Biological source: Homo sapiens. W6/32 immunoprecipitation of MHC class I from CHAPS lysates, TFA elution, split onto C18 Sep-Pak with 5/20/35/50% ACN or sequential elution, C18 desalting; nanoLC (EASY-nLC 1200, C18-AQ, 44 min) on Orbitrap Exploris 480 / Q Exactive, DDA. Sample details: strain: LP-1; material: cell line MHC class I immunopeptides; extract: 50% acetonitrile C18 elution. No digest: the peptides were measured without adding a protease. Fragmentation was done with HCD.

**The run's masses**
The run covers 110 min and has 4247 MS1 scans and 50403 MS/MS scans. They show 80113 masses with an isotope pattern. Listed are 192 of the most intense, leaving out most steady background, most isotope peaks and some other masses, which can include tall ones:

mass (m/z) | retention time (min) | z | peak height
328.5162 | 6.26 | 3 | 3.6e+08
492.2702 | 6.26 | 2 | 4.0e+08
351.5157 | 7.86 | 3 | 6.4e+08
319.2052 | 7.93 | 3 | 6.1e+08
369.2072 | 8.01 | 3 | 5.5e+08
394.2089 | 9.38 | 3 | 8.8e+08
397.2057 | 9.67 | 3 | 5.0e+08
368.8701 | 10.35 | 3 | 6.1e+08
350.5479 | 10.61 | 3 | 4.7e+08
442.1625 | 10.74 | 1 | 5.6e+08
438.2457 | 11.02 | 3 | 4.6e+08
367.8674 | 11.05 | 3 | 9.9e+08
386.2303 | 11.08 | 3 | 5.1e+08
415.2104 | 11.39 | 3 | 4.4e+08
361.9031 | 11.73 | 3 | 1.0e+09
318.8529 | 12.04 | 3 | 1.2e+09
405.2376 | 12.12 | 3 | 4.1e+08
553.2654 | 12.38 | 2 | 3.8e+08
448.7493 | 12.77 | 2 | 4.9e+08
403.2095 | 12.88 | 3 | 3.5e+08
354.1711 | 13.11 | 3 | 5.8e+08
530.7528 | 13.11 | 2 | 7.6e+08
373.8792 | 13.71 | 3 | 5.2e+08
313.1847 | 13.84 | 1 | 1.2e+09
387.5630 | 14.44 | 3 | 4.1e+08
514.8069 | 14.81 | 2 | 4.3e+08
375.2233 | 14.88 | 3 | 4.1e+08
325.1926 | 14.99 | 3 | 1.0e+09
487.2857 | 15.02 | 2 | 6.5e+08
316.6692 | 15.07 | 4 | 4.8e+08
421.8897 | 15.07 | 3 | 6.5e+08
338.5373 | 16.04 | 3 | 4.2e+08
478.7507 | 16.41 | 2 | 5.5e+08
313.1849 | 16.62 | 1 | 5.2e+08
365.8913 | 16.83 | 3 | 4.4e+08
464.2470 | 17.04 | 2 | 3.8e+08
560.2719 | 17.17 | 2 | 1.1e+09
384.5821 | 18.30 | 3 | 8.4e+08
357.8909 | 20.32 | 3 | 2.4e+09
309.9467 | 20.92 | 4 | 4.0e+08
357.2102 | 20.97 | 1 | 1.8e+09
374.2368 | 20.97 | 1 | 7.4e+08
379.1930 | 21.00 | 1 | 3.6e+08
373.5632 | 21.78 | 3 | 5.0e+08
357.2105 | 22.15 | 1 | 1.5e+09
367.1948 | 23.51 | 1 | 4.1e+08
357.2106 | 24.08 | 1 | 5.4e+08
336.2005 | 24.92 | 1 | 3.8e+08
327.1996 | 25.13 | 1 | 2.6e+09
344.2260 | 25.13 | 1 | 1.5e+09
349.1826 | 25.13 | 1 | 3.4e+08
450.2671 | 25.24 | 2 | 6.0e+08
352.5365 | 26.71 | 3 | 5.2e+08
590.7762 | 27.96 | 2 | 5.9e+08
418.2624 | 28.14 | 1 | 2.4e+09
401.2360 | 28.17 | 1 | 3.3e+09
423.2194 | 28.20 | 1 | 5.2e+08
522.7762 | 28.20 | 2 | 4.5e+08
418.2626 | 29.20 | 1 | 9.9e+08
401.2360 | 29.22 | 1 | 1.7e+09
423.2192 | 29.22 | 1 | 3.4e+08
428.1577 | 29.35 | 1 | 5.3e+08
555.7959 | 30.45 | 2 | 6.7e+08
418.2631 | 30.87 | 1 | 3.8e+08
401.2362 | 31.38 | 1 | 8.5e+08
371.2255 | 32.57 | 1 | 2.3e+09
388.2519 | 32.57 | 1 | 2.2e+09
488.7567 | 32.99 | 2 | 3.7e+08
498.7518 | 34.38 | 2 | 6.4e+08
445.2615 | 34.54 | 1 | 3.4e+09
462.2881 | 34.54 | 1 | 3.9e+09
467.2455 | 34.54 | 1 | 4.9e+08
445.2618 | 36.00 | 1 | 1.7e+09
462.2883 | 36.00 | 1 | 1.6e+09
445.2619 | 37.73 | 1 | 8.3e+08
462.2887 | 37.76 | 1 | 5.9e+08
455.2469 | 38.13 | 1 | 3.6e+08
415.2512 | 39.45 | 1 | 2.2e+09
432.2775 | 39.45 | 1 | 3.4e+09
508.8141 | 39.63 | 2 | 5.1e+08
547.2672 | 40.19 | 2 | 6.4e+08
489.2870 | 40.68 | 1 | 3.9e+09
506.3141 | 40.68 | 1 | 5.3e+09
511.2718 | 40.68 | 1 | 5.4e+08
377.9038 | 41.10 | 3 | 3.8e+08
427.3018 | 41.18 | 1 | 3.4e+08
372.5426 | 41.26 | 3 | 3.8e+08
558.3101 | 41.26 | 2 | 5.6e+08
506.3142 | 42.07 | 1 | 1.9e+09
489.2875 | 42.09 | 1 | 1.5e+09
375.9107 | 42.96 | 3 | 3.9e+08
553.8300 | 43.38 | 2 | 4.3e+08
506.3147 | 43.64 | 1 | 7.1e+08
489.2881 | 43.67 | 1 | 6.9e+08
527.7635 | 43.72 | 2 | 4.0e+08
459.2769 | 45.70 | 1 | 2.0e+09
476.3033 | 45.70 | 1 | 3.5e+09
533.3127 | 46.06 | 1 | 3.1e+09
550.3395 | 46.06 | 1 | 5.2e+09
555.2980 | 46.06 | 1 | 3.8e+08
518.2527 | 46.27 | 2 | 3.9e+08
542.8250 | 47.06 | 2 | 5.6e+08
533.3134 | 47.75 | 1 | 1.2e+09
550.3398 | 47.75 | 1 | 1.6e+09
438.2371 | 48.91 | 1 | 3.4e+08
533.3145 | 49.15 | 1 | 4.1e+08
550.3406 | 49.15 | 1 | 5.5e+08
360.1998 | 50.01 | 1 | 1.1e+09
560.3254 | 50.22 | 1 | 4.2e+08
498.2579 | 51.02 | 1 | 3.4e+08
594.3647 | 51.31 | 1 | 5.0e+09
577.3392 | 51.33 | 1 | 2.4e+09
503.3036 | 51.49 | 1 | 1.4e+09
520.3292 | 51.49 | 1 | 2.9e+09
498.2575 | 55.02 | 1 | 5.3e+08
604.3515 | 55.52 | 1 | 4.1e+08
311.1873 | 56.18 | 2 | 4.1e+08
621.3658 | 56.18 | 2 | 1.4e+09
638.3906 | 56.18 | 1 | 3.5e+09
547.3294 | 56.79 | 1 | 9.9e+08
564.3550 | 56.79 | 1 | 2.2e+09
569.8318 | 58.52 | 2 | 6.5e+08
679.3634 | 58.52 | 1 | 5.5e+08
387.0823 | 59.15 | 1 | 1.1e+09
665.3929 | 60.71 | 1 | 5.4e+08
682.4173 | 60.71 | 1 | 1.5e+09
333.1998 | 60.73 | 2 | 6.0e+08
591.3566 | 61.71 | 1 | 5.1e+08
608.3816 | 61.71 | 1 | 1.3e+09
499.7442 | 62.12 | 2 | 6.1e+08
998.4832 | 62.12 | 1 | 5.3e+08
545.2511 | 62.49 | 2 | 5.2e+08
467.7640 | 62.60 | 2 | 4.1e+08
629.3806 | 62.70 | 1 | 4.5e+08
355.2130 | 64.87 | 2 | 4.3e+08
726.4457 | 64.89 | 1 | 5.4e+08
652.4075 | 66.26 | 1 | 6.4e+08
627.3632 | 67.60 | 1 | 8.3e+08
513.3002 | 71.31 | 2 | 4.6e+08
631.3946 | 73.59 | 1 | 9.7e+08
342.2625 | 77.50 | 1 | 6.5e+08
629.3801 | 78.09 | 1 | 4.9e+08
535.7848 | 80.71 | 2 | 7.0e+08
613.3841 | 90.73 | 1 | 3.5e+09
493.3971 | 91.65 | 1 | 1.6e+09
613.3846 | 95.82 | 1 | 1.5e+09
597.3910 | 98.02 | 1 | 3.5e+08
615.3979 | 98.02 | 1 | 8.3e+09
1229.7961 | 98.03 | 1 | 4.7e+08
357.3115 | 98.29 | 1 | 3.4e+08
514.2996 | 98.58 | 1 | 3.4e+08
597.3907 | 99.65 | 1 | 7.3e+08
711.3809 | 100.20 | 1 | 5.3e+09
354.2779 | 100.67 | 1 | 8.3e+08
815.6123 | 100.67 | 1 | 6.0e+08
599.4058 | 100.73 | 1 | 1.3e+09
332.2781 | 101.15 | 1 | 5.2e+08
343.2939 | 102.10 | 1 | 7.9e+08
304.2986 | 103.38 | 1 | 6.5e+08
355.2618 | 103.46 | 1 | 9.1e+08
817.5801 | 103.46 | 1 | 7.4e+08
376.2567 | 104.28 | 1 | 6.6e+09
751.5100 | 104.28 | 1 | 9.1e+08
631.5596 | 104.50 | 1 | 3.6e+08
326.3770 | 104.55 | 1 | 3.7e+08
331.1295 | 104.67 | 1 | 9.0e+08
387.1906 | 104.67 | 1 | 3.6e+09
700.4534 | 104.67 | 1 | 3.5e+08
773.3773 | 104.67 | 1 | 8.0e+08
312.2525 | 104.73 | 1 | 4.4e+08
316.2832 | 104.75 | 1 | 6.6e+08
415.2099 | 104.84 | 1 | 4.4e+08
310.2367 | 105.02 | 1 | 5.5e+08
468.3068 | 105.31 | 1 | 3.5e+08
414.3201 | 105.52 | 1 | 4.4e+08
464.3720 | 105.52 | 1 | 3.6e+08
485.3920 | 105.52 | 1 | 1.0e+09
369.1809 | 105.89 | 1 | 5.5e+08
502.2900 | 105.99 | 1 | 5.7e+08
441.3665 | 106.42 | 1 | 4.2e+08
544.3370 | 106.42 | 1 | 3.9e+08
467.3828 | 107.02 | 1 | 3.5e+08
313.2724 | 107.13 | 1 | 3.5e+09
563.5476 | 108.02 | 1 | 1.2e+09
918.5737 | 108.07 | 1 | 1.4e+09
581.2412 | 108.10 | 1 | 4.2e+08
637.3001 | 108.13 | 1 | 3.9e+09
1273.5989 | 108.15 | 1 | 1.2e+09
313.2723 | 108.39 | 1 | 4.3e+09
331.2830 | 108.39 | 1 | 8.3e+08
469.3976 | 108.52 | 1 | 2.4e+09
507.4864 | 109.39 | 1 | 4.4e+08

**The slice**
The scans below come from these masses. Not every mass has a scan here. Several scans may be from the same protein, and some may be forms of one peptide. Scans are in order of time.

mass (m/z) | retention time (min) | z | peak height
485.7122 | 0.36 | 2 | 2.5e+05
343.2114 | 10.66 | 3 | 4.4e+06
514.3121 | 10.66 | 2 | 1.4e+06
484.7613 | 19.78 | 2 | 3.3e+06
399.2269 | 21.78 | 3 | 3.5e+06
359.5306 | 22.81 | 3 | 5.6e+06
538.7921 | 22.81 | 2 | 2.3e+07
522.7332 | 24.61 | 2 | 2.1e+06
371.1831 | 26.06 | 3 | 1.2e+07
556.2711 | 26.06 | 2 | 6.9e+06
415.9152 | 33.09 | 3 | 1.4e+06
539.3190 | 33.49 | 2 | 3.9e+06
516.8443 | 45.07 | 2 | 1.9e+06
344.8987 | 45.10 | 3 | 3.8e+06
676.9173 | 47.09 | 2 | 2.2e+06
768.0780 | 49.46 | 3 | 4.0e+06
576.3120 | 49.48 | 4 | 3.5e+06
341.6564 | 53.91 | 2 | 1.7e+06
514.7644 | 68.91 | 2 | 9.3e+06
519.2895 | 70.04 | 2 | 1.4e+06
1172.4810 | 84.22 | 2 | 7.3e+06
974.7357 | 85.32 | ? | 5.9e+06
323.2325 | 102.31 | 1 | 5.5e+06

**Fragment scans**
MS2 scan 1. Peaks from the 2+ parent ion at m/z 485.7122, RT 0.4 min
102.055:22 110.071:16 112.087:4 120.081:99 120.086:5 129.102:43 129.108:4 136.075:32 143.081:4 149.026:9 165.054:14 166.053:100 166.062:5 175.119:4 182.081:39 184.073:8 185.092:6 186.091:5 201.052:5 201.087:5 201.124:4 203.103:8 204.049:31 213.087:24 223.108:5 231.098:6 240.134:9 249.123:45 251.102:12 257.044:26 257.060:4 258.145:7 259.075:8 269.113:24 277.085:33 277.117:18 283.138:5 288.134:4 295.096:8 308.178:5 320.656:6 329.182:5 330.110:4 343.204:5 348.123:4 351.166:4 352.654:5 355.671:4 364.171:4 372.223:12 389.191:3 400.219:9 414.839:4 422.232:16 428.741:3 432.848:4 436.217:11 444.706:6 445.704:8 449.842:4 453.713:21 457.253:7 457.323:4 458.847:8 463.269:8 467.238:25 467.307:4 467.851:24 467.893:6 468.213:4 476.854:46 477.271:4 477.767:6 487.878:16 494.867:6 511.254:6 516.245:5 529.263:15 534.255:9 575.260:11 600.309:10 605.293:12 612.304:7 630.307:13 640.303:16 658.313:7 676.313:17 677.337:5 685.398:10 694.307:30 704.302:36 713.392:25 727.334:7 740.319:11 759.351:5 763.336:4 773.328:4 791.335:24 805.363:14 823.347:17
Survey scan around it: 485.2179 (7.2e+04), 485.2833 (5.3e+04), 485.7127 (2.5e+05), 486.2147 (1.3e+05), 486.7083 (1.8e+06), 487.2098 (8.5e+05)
Explained peaks: 166.05: y_1 +M(ox), 295.10: y_2 +E, 694.31: y_6, 823.35: y_7 +E, 277.12: b_2 +FE, 534.26: b_4 +KE, 605.29: b_5 +A, 805.36: b_7 +AE, 231.10: y_2-64, 277.09: y_2-18, 348.12: y_3-18, 630.31: y_6-64, 759.35: y_7-64, 516.25: b_4-18, 658.31: b_6-18, 249.12: a_2, 453.71: prec-64(2+), 329.18: internal KEA, 400.22: internal KEAA, 102.06: imm(E), 120.08: imm(F)
Match: FEKEAAEM(ox) - 99%
From: Elongation factor 1-alpha 1 (EEF1A1, P68104) (or a close relative)

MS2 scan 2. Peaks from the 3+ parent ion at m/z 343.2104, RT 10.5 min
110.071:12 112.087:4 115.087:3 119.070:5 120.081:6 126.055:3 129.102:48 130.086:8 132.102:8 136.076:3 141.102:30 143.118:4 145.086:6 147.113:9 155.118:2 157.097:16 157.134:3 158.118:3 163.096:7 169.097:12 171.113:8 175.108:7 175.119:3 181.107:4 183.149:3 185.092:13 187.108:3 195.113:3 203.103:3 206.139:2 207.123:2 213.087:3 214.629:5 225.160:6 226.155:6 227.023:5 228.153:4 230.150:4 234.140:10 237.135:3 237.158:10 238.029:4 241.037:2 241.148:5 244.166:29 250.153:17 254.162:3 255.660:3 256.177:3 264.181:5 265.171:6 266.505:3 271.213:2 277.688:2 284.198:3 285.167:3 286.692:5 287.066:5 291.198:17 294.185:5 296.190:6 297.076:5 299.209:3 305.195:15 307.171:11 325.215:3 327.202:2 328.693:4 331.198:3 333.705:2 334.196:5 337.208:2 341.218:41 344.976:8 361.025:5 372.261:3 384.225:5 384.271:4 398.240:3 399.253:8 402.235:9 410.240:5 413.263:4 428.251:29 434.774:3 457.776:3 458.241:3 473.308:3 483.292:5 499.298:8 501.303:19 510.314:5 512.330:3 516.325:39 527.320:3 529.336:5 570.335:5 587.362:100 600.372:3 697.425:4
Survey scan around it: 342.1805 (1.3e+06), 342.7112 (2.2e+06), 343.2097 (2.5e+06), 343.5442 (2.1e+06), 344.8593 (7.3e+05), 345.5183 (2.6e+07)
Explained peaks: 147.11: y_1 +K, 244.17: y_2 +P, 341.22: y_3 +P, 171.11: y_3(2+), 428.25: y_4 +S, 214.63: y_4(2+), 527.32: y_5 +V, 697.43: y_7 +AV, 413.26: y_8(2+) +K, 203.10: b_2 +TT, 331.20: b_3 +K, 402.24: b_4 +A, 501.30: b_5 +V, 600.37: b_6 +V, 129.10: y_1-18, 130.09: y_1-17, 226.16: y_2-18, 410.24: y_4-18, 185.09: b_2-18, 157.10: b_3-18(2+), 384.23: b_4-18, 483.29: b_5-18, 175.11: a_2, 473.31: a_5, 337.21: prec-18(3+), 299.21: internal KAV
Match: TTKAVVSPPK - 99%
From: RANBP2-like and GRIP domain-containing protein 5/6 (RGPD5, Q99666) (or a close relative)

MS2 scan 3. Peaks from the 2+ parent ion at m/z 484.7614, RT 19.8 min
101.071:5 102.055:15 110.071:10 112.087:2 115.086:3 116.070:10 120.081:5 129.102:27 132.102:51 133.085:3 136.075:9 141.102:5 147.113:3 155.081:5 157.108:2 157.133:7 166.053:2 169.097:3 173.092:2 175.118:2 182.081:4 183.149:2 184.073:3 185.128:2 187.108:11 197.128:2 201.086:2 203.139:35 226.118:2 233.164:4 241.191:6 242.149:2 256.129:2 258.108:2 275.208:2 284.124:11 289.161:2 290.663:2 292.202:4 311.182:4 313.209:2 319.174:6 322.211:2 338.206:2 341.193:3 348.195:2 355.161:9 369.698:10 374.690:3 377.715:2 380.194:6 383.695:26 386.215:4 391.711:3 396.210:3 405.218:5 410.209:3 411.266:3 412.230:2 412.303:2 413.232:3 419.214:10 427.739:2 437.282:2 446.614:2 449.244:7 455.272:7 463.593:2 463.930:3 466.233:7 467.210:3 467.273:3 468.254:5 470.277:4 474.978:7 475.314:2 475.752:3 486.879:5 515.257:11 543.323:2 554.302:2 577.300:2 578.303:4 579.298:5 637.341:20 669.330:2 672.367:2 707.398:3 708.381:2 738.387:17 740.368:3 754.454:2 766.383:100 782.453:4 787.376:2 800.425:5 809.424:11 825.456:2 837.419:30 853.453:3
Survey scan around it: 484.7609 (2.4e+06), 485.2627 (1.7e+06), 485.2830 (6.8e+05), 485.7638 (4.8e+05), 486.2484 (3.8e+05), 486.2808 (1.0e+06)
Explained peaks: 132.10: y_1 +L, 203.14: y_2 +A, 341.19: b_3 +SPR, 412.23: b_4 +A, 290.66: b_6(2+) +AP, 637.34: b_7 +G, 319.17: b_7(2+), 766.38: b_8 +E, 383.70: b_8(2+), 837.42: b_9 +A, 419.21: b_9(2+), 185.13: y_2-18, 374.69: b_8-18(2+), 410.21: b_9-18(2+), 738.39: a_8, 809.42: a_9, 475.75: prec-18(2+), 141.10: internal AP-28, 155.08: internal PG, 169.10: internal AP, 173.09: internal EA-28, 201.09: internal EA, 226.12: internal APG, 258.11: internal GEA, 284.12: internal PGE, 355.16: internal APGE, 102.06: imm(E), 112.09: imm(R-17)
Match: SPRAAPGEAL - 98%
From: Leucine zipper protein 1 (LUZP1, Q86V48)

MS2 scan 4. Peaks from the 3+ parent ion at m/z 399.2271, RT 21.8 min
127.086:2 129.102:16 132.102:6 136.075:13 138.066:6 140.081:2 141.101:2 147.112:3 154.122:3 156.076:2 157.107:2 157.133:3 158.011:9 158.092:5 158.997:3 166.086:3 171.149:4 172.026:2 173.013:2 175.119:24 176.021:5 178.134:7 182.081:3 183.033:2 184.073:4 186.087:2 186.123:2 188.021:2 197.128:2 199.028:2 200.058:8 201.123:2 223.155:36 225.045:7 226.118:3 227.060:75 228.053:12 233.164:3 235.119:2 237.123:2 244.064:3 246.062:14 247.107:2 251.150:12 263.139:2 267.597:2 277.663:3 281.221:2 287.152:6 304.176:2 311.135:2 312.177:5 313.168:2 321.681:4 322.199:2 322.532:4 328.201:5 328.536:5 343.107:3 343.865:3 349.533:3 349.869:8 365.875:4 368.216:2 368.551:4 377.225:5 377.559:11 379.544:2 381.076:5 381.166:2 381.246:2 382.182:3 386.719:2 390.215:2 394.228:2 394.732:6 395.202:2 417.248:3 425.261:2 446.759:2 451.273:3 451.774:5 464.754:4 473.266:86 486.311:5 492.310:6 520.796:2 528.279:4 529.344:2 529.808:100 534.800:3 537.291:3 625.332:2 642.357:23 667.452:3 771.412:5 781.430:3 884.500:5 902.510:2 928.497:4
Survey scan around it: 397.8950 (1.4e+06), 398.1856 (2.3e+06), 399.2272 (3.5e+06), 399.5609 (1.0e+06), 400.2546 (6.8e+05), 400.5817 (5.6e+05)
Explained peaks: 175.12: y_1 +R, 417.25: y_3 +IE, 642.36: y_5 +PQ, 321.68: y_5(2+), 473.27: y_7(2+) +FR, 529.81: y_8(2+) +I, 251.15: b_2 +HI, 277.66: b_4(2+) +FR, 390.22: b_6(2+) +PQ, 446.76: b_7(2+) +I, 157.11: y_1-18, 158.09: y_1-17, 528.28: y_4-17, 625.33: y_5-17, 313.17: y_5-17(2+), 781.43: y_6-17, 928.50: y_7-17, 464.75: y_7-17(2+), 537.29: b_4-17, 223.16: a_2, 226.12: internal PQ, 304.18: internal FR
Match: HIFRPQIER - 99%
From: Biorientation of chromosomes in cell division protein 1 (BOD1, Q96IK1)

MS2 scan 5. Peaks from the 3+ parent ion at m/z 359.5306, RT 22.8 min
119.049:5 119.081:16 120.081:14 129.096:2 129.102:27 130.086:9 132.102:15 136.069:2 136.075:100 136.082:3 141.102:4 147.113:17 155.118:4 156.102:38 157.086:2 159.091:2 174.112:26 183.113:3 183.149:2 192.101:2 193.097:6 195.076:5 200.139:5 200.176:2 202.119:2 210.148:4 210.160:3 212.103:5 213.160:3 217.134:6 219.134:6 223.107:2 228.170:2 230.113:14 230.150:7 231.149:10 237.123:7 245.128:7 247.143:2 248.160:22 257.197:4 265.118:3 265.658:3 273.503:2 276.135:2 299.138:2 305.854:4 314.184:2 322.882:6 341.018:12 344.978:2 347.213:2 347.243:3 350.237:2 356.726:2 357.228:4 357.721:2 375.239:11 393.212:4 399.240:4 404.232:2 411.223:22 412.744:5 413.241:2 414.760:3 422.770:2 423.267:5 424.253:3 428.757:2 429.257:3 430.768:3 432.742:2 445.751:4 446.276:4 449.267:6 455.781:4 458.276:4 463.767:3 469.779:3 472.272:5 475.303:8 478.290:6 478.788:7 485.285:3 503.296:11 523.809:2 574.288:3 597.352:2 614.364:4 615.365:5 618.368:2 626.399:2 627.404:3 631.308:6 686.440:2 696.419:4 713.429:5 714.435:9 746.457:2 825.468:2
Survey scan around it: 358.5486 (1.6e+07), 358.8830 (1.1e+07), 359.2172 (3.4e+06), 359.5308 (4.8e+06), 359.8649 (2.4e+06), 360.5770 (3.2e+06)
Explained peaks: 147.11: y_1 +K, 248.16: y_2 +T, 411.22: y_3 +Y, 574.29: y_4 +Y, 631.31: y_5 +G, 228.17: b_2 +KV, 375.24: b_3 +F, 446.28: b_4 +A, 503.30: b_5 +G, 129.10: y_1-18, 130.09: y_1-17, 230.15: y_2-18, 393.21: y_3-18, 210.16: b_2-18, 357.23: b_3-18, 485.29: b_5-18, 200.18: a_2, 347.24: a_3, 475.30: a_5, 276.14: internal FAG, 120.08: imm(F), 136.08: imm(Y)
Match: KVFAGYYTK - 99%
From: Procollagen-lysine,2-oxoglutarate 5-dioxygenase 2 (PLOD2, O00469)

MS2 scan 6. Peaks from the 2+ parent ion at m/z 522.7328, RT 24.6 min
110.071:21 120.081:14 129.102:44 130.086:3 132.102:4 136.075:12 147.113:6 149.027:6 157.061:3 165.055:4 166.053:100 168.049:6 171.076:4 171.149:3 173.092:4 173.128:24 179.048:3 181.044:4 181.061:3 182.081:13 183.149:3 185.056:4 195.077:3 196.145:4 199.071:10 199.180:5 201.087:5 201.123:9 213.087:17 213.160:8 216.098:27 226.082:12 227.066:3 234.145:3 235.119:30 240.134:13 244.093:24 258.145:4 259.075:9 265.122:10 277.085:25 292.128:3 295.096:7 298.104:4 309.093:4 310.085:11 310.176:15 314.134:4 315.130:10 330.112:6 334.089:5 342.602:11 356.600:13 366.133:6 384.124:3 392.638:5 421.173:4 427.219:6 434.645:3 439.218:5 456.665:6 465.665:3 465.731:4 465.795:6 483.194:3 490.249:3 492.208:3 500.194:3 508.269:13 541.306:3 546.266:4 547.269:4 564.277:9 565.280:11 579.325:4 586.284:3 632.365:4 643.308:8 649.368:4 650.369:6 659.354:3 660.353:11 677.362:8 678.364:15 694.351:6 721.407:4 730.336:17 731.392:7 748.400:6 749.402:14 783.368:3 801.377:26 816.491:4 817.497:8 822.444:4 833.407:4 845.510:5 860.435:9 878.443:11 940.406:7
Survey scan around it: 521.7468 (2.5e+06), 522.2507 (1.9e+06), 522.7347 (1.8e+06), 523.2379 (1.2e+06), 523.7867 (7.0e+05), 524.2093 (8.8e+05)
Explained peaks: 182.08: y_1 +Y, 310.18: y_2 +K, 439.22: y_3 +E, 586.28: y_4 +F, 643.31: y_5 +G, 730.34: y_6 +S, 801.38: y_7 +A, 244.09: b_2 +NE, 315.13: b_3 +A, 783.37: y_7-18, 226.08: b_2-18, 227.07: b_2-17, 298.10: b_3-17, 216.10: a_2, 292.13: internal SGF, 421.17: internal SGFE, 120.08: imm(F), 136.08: imm(Y)
Match: NEASGFEKY - 99%
From: Chimeric ERCC6-PGBD3 protein (ERCC6, P0DP91)

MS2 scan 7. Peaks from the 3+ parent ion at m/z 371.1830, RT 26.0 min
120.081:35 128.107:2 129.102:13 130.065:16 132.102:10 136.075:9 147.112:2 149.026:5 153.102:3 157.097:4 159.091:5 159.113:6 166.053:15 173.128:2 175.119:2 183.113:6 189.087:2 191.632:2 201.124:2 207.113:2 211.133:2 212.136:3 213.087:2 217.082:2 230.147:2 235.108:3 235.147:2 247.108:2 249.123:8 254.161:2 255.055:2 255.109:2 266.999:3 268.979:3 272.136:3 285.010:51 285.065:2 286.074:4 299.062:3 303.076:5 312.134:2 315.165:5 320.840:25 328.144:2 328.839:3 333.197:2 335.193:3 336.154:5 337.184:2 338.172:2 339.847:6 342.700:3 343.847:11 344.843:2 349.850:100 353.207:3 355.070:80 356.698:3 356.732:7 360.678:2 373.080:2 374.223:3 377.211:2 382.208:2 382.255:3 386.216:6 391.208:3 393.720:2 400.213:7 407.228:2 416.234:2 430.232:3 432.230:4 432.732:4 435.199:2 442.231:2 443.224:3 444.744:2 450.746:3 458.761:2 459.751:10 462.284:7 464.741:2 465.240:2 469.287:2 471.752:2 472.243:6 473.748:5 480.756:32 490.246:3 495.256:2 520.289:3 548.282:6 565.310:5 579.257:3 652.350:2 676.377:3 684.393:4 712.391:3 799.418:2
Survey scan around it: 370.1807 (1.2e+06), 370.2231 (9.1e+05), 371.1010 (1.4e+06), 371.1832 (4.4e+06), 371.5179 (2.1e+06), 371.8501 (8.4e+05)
Explained peaks: 166.05: y_1 +M(ox), 469.29: b_4, 235.15: b_4(2+), 712.39: b_6 +GW, 356.70: b_6(2+), 799.42: b_7 +S, 400.21: b_7(2+), 473.75: b_8(2+) +F, 249.12: y_2-64, 336.15: y_3-64, 579.26: y_5-64, 391.21: b_7-18(2+), 464.74: b_8-18(2+), 157.10: a_2, 684.39: a_6, 349.85: prec-64(3+), 120.08: imm(F), 159.09: imm(W)
Match: SPRKGWSFM(ox) - 85%
From: Procollagen-lysine,2-oxoglutarate 5-dioxygenase 2 (PLOD2, O00469)

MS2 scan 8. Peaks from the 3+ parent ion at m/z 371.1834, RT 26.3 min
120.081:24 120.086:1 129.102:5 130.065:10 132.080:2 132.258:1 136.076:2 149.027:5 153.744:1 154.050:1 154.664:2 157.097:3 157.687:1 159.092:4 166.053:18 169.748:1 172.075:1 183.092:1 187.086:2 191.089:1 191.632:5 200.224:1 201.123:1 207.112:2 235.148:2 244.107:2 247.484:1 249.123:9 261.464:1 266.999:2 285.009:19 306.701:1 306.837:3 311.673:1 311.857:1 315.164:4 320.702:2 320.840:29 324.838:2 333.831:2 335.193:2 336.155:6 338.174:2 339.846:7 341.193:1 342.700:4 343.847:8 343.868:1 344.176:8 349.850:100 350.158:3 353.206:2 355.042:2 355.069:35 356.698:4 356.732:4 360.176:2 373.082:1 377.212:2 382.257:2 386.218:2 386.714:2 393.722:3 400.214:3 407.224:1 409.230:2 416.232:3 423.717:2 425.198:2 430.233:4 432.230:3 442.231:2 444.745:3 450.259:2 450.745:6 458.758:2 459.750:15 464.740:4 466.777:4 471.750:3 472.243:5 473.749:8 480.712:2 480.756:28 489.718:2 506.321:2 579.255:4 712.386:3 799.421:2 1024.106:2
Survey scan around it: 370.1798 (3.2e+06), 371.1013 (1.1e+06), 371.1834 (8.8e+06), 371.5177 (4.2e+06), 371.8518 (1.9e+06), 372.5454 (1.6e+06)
The same precursor as scan 7 and at about the same time. The peaks in common include that scan's b_4(2+), b_6, b_6(2+), b_7, b_7(2+), b_8(2+) and y_1.
Explained peaks: 166.05: y_1 +M(ox), 341.19: b_3 +SPR, 235.15: b_4(2+) +K, 712.39: b_6 +GW, 356.70: b_6(2+), 799.42: b_7 +S, 400.21: b_7(2+), 473.75: b_8(2+) +F, 249.12: y_2-64, 336.16: y_3-64, 579.26: y_5-64, 464.74: b_8-18(2+), 157.10: a_2, 349.85: prec-64(3+), 120.08: imm(F), 159.09: imm(W)
Match: SPRKGWSFM(ox) - 98%
From: Procollagen-lysine,2-oxoglutarate 5-dioxygenase 2 (PLOD2, O00469)

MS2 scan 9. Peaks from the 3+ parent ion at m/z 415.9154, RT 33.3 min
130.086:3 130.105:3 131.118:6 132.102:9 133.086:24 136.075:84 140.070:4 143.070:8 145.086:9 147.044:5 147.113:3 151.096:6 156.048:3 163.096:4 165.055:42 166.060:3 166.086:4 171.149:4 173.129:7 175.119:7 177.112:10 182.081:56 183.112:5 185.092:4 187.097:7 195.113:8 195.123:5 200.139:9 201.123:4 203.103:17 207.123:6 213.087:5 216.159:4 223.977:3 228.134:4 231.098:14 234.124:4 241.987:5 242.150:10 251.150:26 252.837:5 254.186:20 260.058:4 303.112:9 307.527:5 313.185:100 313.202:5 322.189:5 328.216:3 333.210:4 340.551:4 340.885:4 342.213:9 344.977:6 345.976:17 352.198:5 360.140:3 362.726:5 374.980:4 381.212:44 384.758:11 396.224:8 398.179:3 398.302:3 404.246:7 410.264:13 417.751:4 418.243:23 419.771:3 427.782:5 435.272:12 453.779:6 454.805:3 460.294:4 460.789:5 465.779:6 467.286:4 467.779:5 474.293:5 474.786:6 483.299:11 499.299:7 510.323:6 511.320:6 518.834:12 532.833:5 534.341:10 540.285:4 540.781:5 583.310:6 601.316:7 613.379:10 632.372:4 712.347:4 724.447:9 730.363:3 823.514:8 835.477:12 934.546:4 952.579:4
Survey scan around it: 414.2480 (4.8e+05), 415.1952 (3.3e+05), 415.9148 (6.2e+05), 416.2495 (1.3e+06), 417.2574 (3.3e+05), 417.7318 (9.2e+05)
Explained peaks: none
Match: not identified

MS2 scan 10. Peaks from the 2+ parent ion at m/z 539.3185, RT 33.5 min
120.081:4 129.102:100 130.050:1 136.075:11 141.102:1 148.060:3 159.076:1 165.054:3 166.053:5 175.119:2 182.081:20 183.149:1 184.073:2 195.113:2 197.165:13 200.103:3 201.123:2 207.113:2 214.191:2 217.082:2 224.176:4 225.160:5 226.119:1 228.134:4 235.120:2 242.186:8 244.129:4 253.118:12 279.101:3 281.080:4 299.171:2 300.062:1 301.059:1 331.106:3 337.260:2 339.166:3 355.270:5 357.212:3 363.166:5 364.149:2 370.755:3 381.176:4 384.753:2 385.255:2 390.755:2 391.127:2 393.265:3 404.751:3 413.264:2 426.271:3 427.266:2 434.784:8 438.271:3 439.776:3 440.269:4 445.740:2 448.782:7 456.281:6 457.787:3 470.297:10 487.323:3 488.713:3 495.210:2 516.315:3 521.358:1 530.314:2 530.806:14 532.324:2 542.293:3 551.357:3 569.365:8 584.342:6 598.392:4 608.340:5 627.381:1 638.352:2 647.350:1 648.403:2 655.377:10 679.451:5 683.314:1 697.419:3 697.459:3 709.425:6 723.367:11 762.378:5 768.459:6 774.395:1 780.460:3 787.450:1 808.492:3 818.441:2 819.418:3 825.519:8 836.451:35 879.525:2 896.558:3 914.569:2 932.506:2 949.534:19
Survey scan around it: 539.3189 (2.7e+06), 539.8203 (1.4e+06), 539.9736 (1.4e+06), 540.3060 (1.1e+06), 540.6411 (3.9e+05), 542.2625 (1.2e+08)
Explained peaks: 182.08: y_1 +Y, 253.12: y_2 +A, 381.18: y_3 +Q, 608.34: y_5 +KV, 723.37: y_6 +D, 836.45: y_7 +L, 949.53: y_8 +L, 242.19: b_2 +KL, 355.27: b_3 +L, 470.30: b_4 +D, 598.39: b_5 +K, 697.46: b_6 +V, 825.52: b_7 +Q, 413.26: b_7(2+), 896.56: b_8 +A, 448.78: b_8(2+), 363.17: y_3-18, 364.15: y_3-17, 818.44: y_7-18, 819.42: y_7-17, 932.51: y_8-17, 224.18: b_2-18, 225.16: b_2-17, 337.26: b_3-18, 679.45: b_6-18, 808.49: b_7-17, 404.75: b_7-17(2+), 879.53: b_8-17, 439.78: b_8-18(2+), 440.27: b_8-17(2+), 214.19: a_2, 530.31: prec-18(2+), 530.81: prec-17(2+), 200.10: internal QA, 228.13: internal VQ, 244.13: internal DK, 299.17: internal VQA, 357.21: internal LDK, 427.27: internal KVQA, 456.28: internal LDKV, 136.08: imm(Y)
Match: KLLDKVQAY - 99%
From: Gap junction alpha-1 protein (GJA1, P17302)
Likely co-fragmented peptide: DAKDDFPLR (2+, m/z 538.77): 175.12: y_1, 385.26: y_3, 532.32: y_4, 647.35: y_5, 762.38: y_6

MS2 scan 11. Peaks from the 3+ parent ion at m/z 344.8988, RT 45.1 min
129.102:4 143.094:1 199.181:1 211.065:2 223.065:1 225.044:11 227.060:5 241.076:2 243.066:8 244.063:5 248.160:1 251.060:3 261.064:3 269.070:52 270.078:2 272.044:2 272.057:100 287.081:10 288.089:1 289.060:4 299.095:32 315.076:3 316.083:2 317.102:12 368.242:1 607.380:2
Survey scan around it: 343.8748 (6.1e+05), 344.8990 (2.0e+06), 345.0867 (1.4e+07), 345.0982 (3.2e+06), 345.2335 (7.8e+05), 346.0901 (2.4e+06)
Explained peaks: 248.16: y_2 +TK, 607.38: y_5 +VFI, 368.24: y_6(2+) +K, 129.10: y_1-18, 199.18: a_2
Match: LLAKVFITK - 90%
From: Non-homologous end-joining factor 1 (NHEJ1, Q9H9Q4)

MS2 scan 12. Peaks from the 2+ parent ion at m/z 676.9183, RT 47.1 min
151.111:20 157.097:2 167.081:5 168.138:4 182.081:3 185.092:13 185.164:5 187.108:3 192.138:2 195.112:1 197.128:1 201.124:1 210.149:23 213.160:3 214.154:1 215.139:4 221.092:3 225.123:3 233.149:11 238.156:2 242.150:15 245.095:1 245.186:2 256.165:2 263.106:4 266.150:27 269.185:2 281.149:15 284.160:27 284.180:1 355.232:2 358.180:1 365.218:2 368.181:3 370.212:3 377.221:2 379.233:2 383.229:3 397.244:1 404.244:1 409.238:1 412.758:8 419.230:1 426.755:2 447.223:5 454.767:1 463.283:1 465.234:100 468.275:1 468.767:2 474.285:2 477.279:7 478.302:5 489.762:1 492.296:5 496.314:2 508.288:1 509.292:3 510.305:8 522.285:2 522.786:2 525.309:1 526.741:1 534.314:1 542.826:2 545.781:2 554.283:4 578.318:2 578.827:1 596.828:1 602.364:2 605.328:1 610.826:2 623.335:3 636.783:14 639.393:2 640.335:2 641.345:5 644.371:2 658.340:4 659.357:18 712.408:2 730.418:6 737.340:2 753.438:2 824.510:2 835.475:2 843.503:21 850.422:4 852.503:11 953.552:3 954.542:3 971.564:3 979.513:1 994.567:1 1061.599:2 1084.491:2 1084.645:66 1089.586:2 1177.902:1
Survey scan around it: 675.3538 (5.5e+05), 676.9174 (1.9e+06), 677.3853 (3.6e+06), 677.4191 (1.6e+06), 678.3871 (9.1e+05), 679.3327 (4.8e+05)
Explained peaks: none
Match: unassigned

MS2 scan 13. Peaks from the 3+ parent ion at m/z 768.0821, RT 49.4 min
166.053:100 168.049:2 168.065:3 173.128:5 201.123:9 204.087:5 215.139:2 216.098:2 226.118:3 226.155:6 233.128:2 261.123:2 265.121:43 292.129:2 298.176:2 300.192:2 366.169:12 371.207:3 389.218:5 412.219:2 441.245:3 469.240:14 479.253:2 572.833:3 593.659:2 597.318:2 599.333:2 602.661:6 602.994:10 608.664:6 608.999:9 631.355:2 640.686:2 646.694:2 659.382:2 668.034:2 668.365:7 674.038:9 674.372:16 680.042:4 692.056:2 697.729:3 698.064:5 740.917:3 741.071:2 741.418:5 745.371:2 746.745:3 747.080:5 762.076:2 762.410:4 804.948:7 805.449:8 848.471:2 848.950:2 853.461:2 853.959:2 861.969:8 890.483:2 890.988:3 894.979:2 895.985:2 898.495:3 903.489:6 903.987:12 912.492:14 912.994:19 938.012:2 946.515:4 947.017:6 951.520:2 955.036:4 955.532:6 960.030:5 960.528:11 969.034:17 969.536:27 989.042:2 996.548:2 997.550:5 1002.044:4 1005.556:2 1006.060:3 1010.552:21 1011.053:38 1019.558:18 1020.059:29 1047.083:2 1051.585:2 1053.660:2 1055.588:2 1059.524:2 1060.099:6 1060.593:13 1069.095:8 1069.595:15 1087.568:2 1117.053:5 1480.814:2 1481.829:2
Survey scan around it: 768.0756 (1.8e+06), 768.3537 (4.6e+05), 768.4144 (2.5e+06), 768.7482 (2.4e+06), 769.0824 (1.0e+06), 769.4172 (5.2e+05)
Explained peaks: 166.05: y_1 +M(ox), 265.12: y_2 +V, 366.17: y_3 +T, 479.25: y_4 +L, 1087.57: y_18(2+), 226.16: b_2 +KP, 389.22: b_3 +Y, 1053.66: b_9, 659.38: b_11(2+) +TY, 740.92: b_12(2+) +Y, 804.95: b_13(2+) +Q, 861.97: b_14(2+) +N, 912.49: b_15(2+) +T, 969.03: b_16(2+) +L, 1019.56: b_17(2+) +T, 1069.10: b_18(2+) +V, 201.12: y_2-64, 371.21: b_3-18, 469.24: b_4-17, 853.46: b_14-17(2+), 903.49: b_15-18(2+), 903.99: b_15-17(2+), 960.03: b_16-18(2+), 960.53: b_16-17(2+), 1010.55: b_17-18(2+), 1011.05: b_17-17(2+), 746.75: prec-64(3+), 762.08: prec-18(3+), 762.41: prec-17(3+), 215.14: internal IT, 216.10: internal NT, 233.13: internal PY-28, 261.12: internal PY, 292.13: internal YQ, 741.42: b_12(2+) iso1, 747.08: prec-64(3+) iso1, 805.45: b_13(2+) iso1, 853.96: b_14-17(2+) iso1, 912.99: b_15(2+) iso1, 969.54: b_16(2+) iso1, 1020.06: b_17(2+) iso1, 1069.60: b_18(2+) iso1
Match: KPYPVRAKITYYQNTLTVM(ox) - 99%
From: Protein ERGIC-53 (LMAN1, P49257)

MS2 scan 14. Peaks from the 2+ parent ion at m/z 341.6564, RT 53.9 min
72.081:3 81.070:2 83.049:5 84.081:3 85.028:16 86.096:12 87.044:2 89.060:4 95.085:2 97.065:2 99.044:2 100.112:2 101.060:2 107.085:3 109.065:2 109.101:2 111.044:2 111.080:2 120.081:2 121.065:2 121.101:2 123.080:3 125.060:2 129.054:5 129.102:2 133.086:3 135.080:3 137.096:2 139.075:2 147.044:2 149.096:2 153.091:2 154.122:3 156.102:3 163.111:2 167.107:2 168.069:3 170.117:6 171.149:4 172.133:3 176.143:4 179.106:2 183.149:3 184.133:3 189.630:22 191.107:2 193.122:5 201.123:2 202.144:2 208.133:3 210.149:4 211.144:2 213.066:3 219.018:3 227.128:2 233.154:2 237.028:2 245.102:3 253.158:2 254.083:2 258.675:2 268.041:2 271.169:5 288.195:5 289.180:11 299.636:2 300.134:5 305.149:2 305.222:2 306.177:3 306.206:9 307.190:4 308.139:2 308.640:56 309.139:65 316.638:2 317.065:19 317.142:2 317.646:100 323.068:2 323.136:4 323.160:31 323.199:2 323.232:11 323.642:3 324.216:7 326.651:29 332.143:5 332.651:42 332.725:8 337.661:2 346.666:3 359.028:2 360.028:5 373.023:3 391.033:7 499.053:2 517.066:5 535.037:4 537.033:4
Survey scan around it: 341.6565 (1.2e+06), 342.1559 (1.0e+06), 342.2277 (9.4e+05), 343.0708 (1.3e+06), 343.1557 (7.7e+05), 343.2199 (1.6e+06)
Explained peaks: none
Match: not identified

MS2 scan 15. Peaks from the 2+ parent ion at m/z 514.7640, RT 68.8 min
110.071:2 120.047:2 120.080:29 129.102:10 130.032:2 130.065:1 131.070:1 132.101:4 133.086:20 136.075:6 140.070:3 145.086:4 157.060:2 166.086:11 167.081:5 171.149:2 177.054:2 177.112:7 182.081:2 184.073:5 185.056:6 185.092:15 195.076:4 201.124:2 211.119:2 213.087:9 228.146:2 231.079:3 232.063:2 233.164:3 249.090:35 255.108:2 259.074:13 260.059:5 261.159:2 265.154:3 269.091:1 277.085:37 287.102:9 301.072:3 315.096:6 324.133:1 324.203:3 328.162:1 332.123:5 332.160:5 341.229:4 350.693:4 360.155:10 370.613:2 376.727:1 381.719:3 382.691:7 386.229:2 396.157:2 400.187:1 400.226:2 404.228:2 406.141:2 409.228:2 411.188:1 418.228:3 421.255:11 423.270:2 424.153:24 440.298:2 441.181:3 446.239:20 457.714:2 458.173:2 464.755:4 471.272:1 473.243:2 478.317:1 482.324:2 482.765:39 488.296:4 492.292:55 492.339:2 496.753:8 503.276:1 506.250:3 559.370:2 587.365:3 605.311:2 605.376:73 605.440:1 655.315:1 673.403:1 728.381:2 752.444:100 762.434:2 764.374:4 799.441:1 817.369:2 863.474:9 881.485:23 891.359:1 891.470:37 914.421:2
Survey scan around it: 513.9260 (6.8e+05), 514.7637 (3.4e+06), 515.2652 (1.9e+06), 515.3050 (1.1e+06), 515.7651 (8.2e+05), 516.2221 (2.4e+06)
Explained peaks: 166.09: y_1 +F, 265.15: y_2 +V, 421.26: y_3 +R, 492.29: y_4 +A, 605.38: y_5 +L, 752.44: y_6 +F, 376.73: y_6(2+), 881.49: y_7 +E, 277.09: b_2 +M(ox)E, 424.15: b_3 +F, 764.37: b_6 +LAR, 382.69: b_6(2+), 404.23: y_3-17, 863.47: y_7-18, 213.09: b_2-64, 259.07: b_2-18, 360.16: b_3-64, 406.14: b_3-18, 799.44: b_7-64, 120.05: a_1, 249.09: a_2, 396.16: a_3, 482.77: prec-64(2+), 506.25: prec-17(2+), 228.15: internal AR, 233.16: internal FL-28, 261.16: internal FL, 341.23: internal LAR, 440.30: internal LARV, 488.30: internal FLAR, 120.08: imm(F)
Match: M(ox)EFLARVF - 99%
From: Necdin (NDN, Q99608)

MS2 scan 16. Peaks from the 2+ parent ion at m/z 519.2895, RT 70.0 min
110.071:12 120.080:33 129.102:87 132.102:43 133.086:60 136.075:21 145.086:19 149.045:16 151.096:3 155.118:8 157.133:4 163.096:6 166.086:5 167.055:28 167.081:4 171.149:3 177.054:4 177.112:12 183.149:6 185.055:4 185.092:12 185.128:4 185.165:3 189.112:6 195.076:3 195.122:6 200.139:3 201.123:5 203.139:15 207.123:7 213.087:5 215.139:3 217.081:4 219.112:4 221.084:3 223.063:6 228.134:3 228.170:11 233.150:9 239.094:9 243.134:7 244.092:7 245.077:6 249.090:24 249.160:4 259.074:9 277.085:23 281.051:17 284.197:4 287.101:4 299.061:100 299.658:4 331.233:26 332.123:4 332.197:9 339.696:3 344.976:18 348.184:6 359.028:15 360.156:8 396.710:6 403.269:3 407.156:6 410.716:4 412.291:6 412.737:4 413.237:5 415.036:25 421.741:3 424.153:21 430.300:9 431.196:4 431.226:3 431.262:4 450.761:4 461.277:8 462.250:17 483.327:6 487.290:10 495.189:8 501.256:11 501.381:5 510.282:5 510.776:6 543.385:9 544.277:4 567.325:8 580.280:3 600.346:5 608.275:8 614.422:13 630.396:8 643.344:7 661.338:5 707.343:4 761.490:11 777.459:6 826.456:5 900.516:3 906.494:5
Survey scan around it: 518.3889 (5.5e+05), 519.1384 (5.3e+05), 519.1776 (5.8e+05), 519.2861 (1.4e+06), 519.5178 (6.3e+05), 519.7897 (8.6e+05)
Explained peaks: 132.10: y_1 +L, 203.14: y_2 +A, 331.23: y_3 +K, 430.30: y_4 +V, 543.39: y_5 +L, 614.42: y_6 +A, 761.49: y_7 +F, 277.09: b_2 +M(ox)E, 424.15: b_3 +F, 495.19: b_4 +A, 608.28: b_5 +L, 707.34: b_6 +V, 185.13: y_2-18, 412.29: y_4-18, 213.09: b_2-64, 259.07: b_2-18, 360.16: b_3-64, 544.28: b_5-64, 643.34: b_6-64, 249.09: a_2, 580.28: a_5, 487.29: prec-64(2+), 510.28: prec-18(2+), 510.78: prec-17(2+), 284.20: internal ALV, 332.20: internal FAL, 431.26: internal FALV, 120.08: imm(F)
Match: M(ox)EFALVKAL - 99%
From: Necdin (NDN, Q99608)

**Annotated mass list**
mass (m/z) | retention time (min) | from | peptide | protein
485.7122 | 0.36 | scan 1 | FEKEAAEM(ox) | EEF1A1 (or a close relative)
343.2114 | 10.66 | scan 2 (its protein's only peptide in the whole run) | TTKAVVSPPK | RGPD5 (or a close relative) (rests on one peptide)
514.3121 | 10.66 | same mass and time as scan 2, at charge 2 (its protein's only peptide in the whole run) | TTKAVVSPPK | RGPD5 (or a close relative) (rests on one peptide)
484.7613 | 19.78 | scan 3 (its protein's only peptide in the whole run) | SPRAAPGEAL | LUZP1 (rests on one peptide)
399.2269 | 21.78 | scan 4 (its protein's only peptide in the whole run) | HIFRPQIER | BOD1 (rests on one peptide)
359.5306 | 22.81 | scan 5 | KVFAGYYTK | PLOD2
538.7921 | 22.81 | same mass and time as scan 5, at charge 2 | KVFAGYYTK | PLOD2
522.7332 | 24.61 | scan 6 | NEASGFEKY | ERCC6
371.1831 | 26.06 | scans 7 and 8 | SPRKGWSFM(ox) | PLOD2
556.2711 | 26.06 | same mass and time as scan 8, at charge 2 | SPRKGWSFM(ox) | PLOD2
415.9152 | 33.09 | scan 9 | not assigned | -
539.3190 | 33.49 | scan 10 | KLLDKVQAY | GJA1
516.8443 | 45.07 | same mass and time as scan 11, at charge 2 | LLAKVFITK | NHEJ1
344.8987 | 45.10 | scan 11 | LLAKVFITK | NHEJ1
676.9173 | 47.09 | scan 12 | not assigned | -
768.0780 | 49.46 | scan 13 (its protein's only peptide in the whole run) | KPYPVRAKITYYQNTLTVM(ox) | LMAN1 (rests on one peptide)
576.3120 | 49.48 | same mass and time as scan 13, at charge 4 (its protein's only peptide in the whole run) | KPYPVRAKITYYQNTLTVM(ox) | LMAN1 (rests on one peptide)
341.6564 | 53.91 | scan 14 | not assigned | -
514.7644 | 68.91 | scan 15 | M(ox)EFLARVF | NDN
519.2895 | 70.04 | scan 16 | M(ox)EFALVKAL | NDN
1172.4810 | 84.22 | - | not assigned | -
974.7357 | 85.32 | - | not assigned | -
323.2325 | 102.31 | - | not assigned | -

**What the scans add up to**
- Scans 5, 7 and 8: 2 peptides of Procollagen-lysine,2-oxoglutarate 5-dioxygenase 2 (PLOD2, O00469). These scans cover residues 636-644 and 701-709 of its 737 residues.
- Scans 15 and 16: 2 peptides of Necdin (NDN, Q99608). These scans cover residues 163-171 and 276-283 of its 321 residues.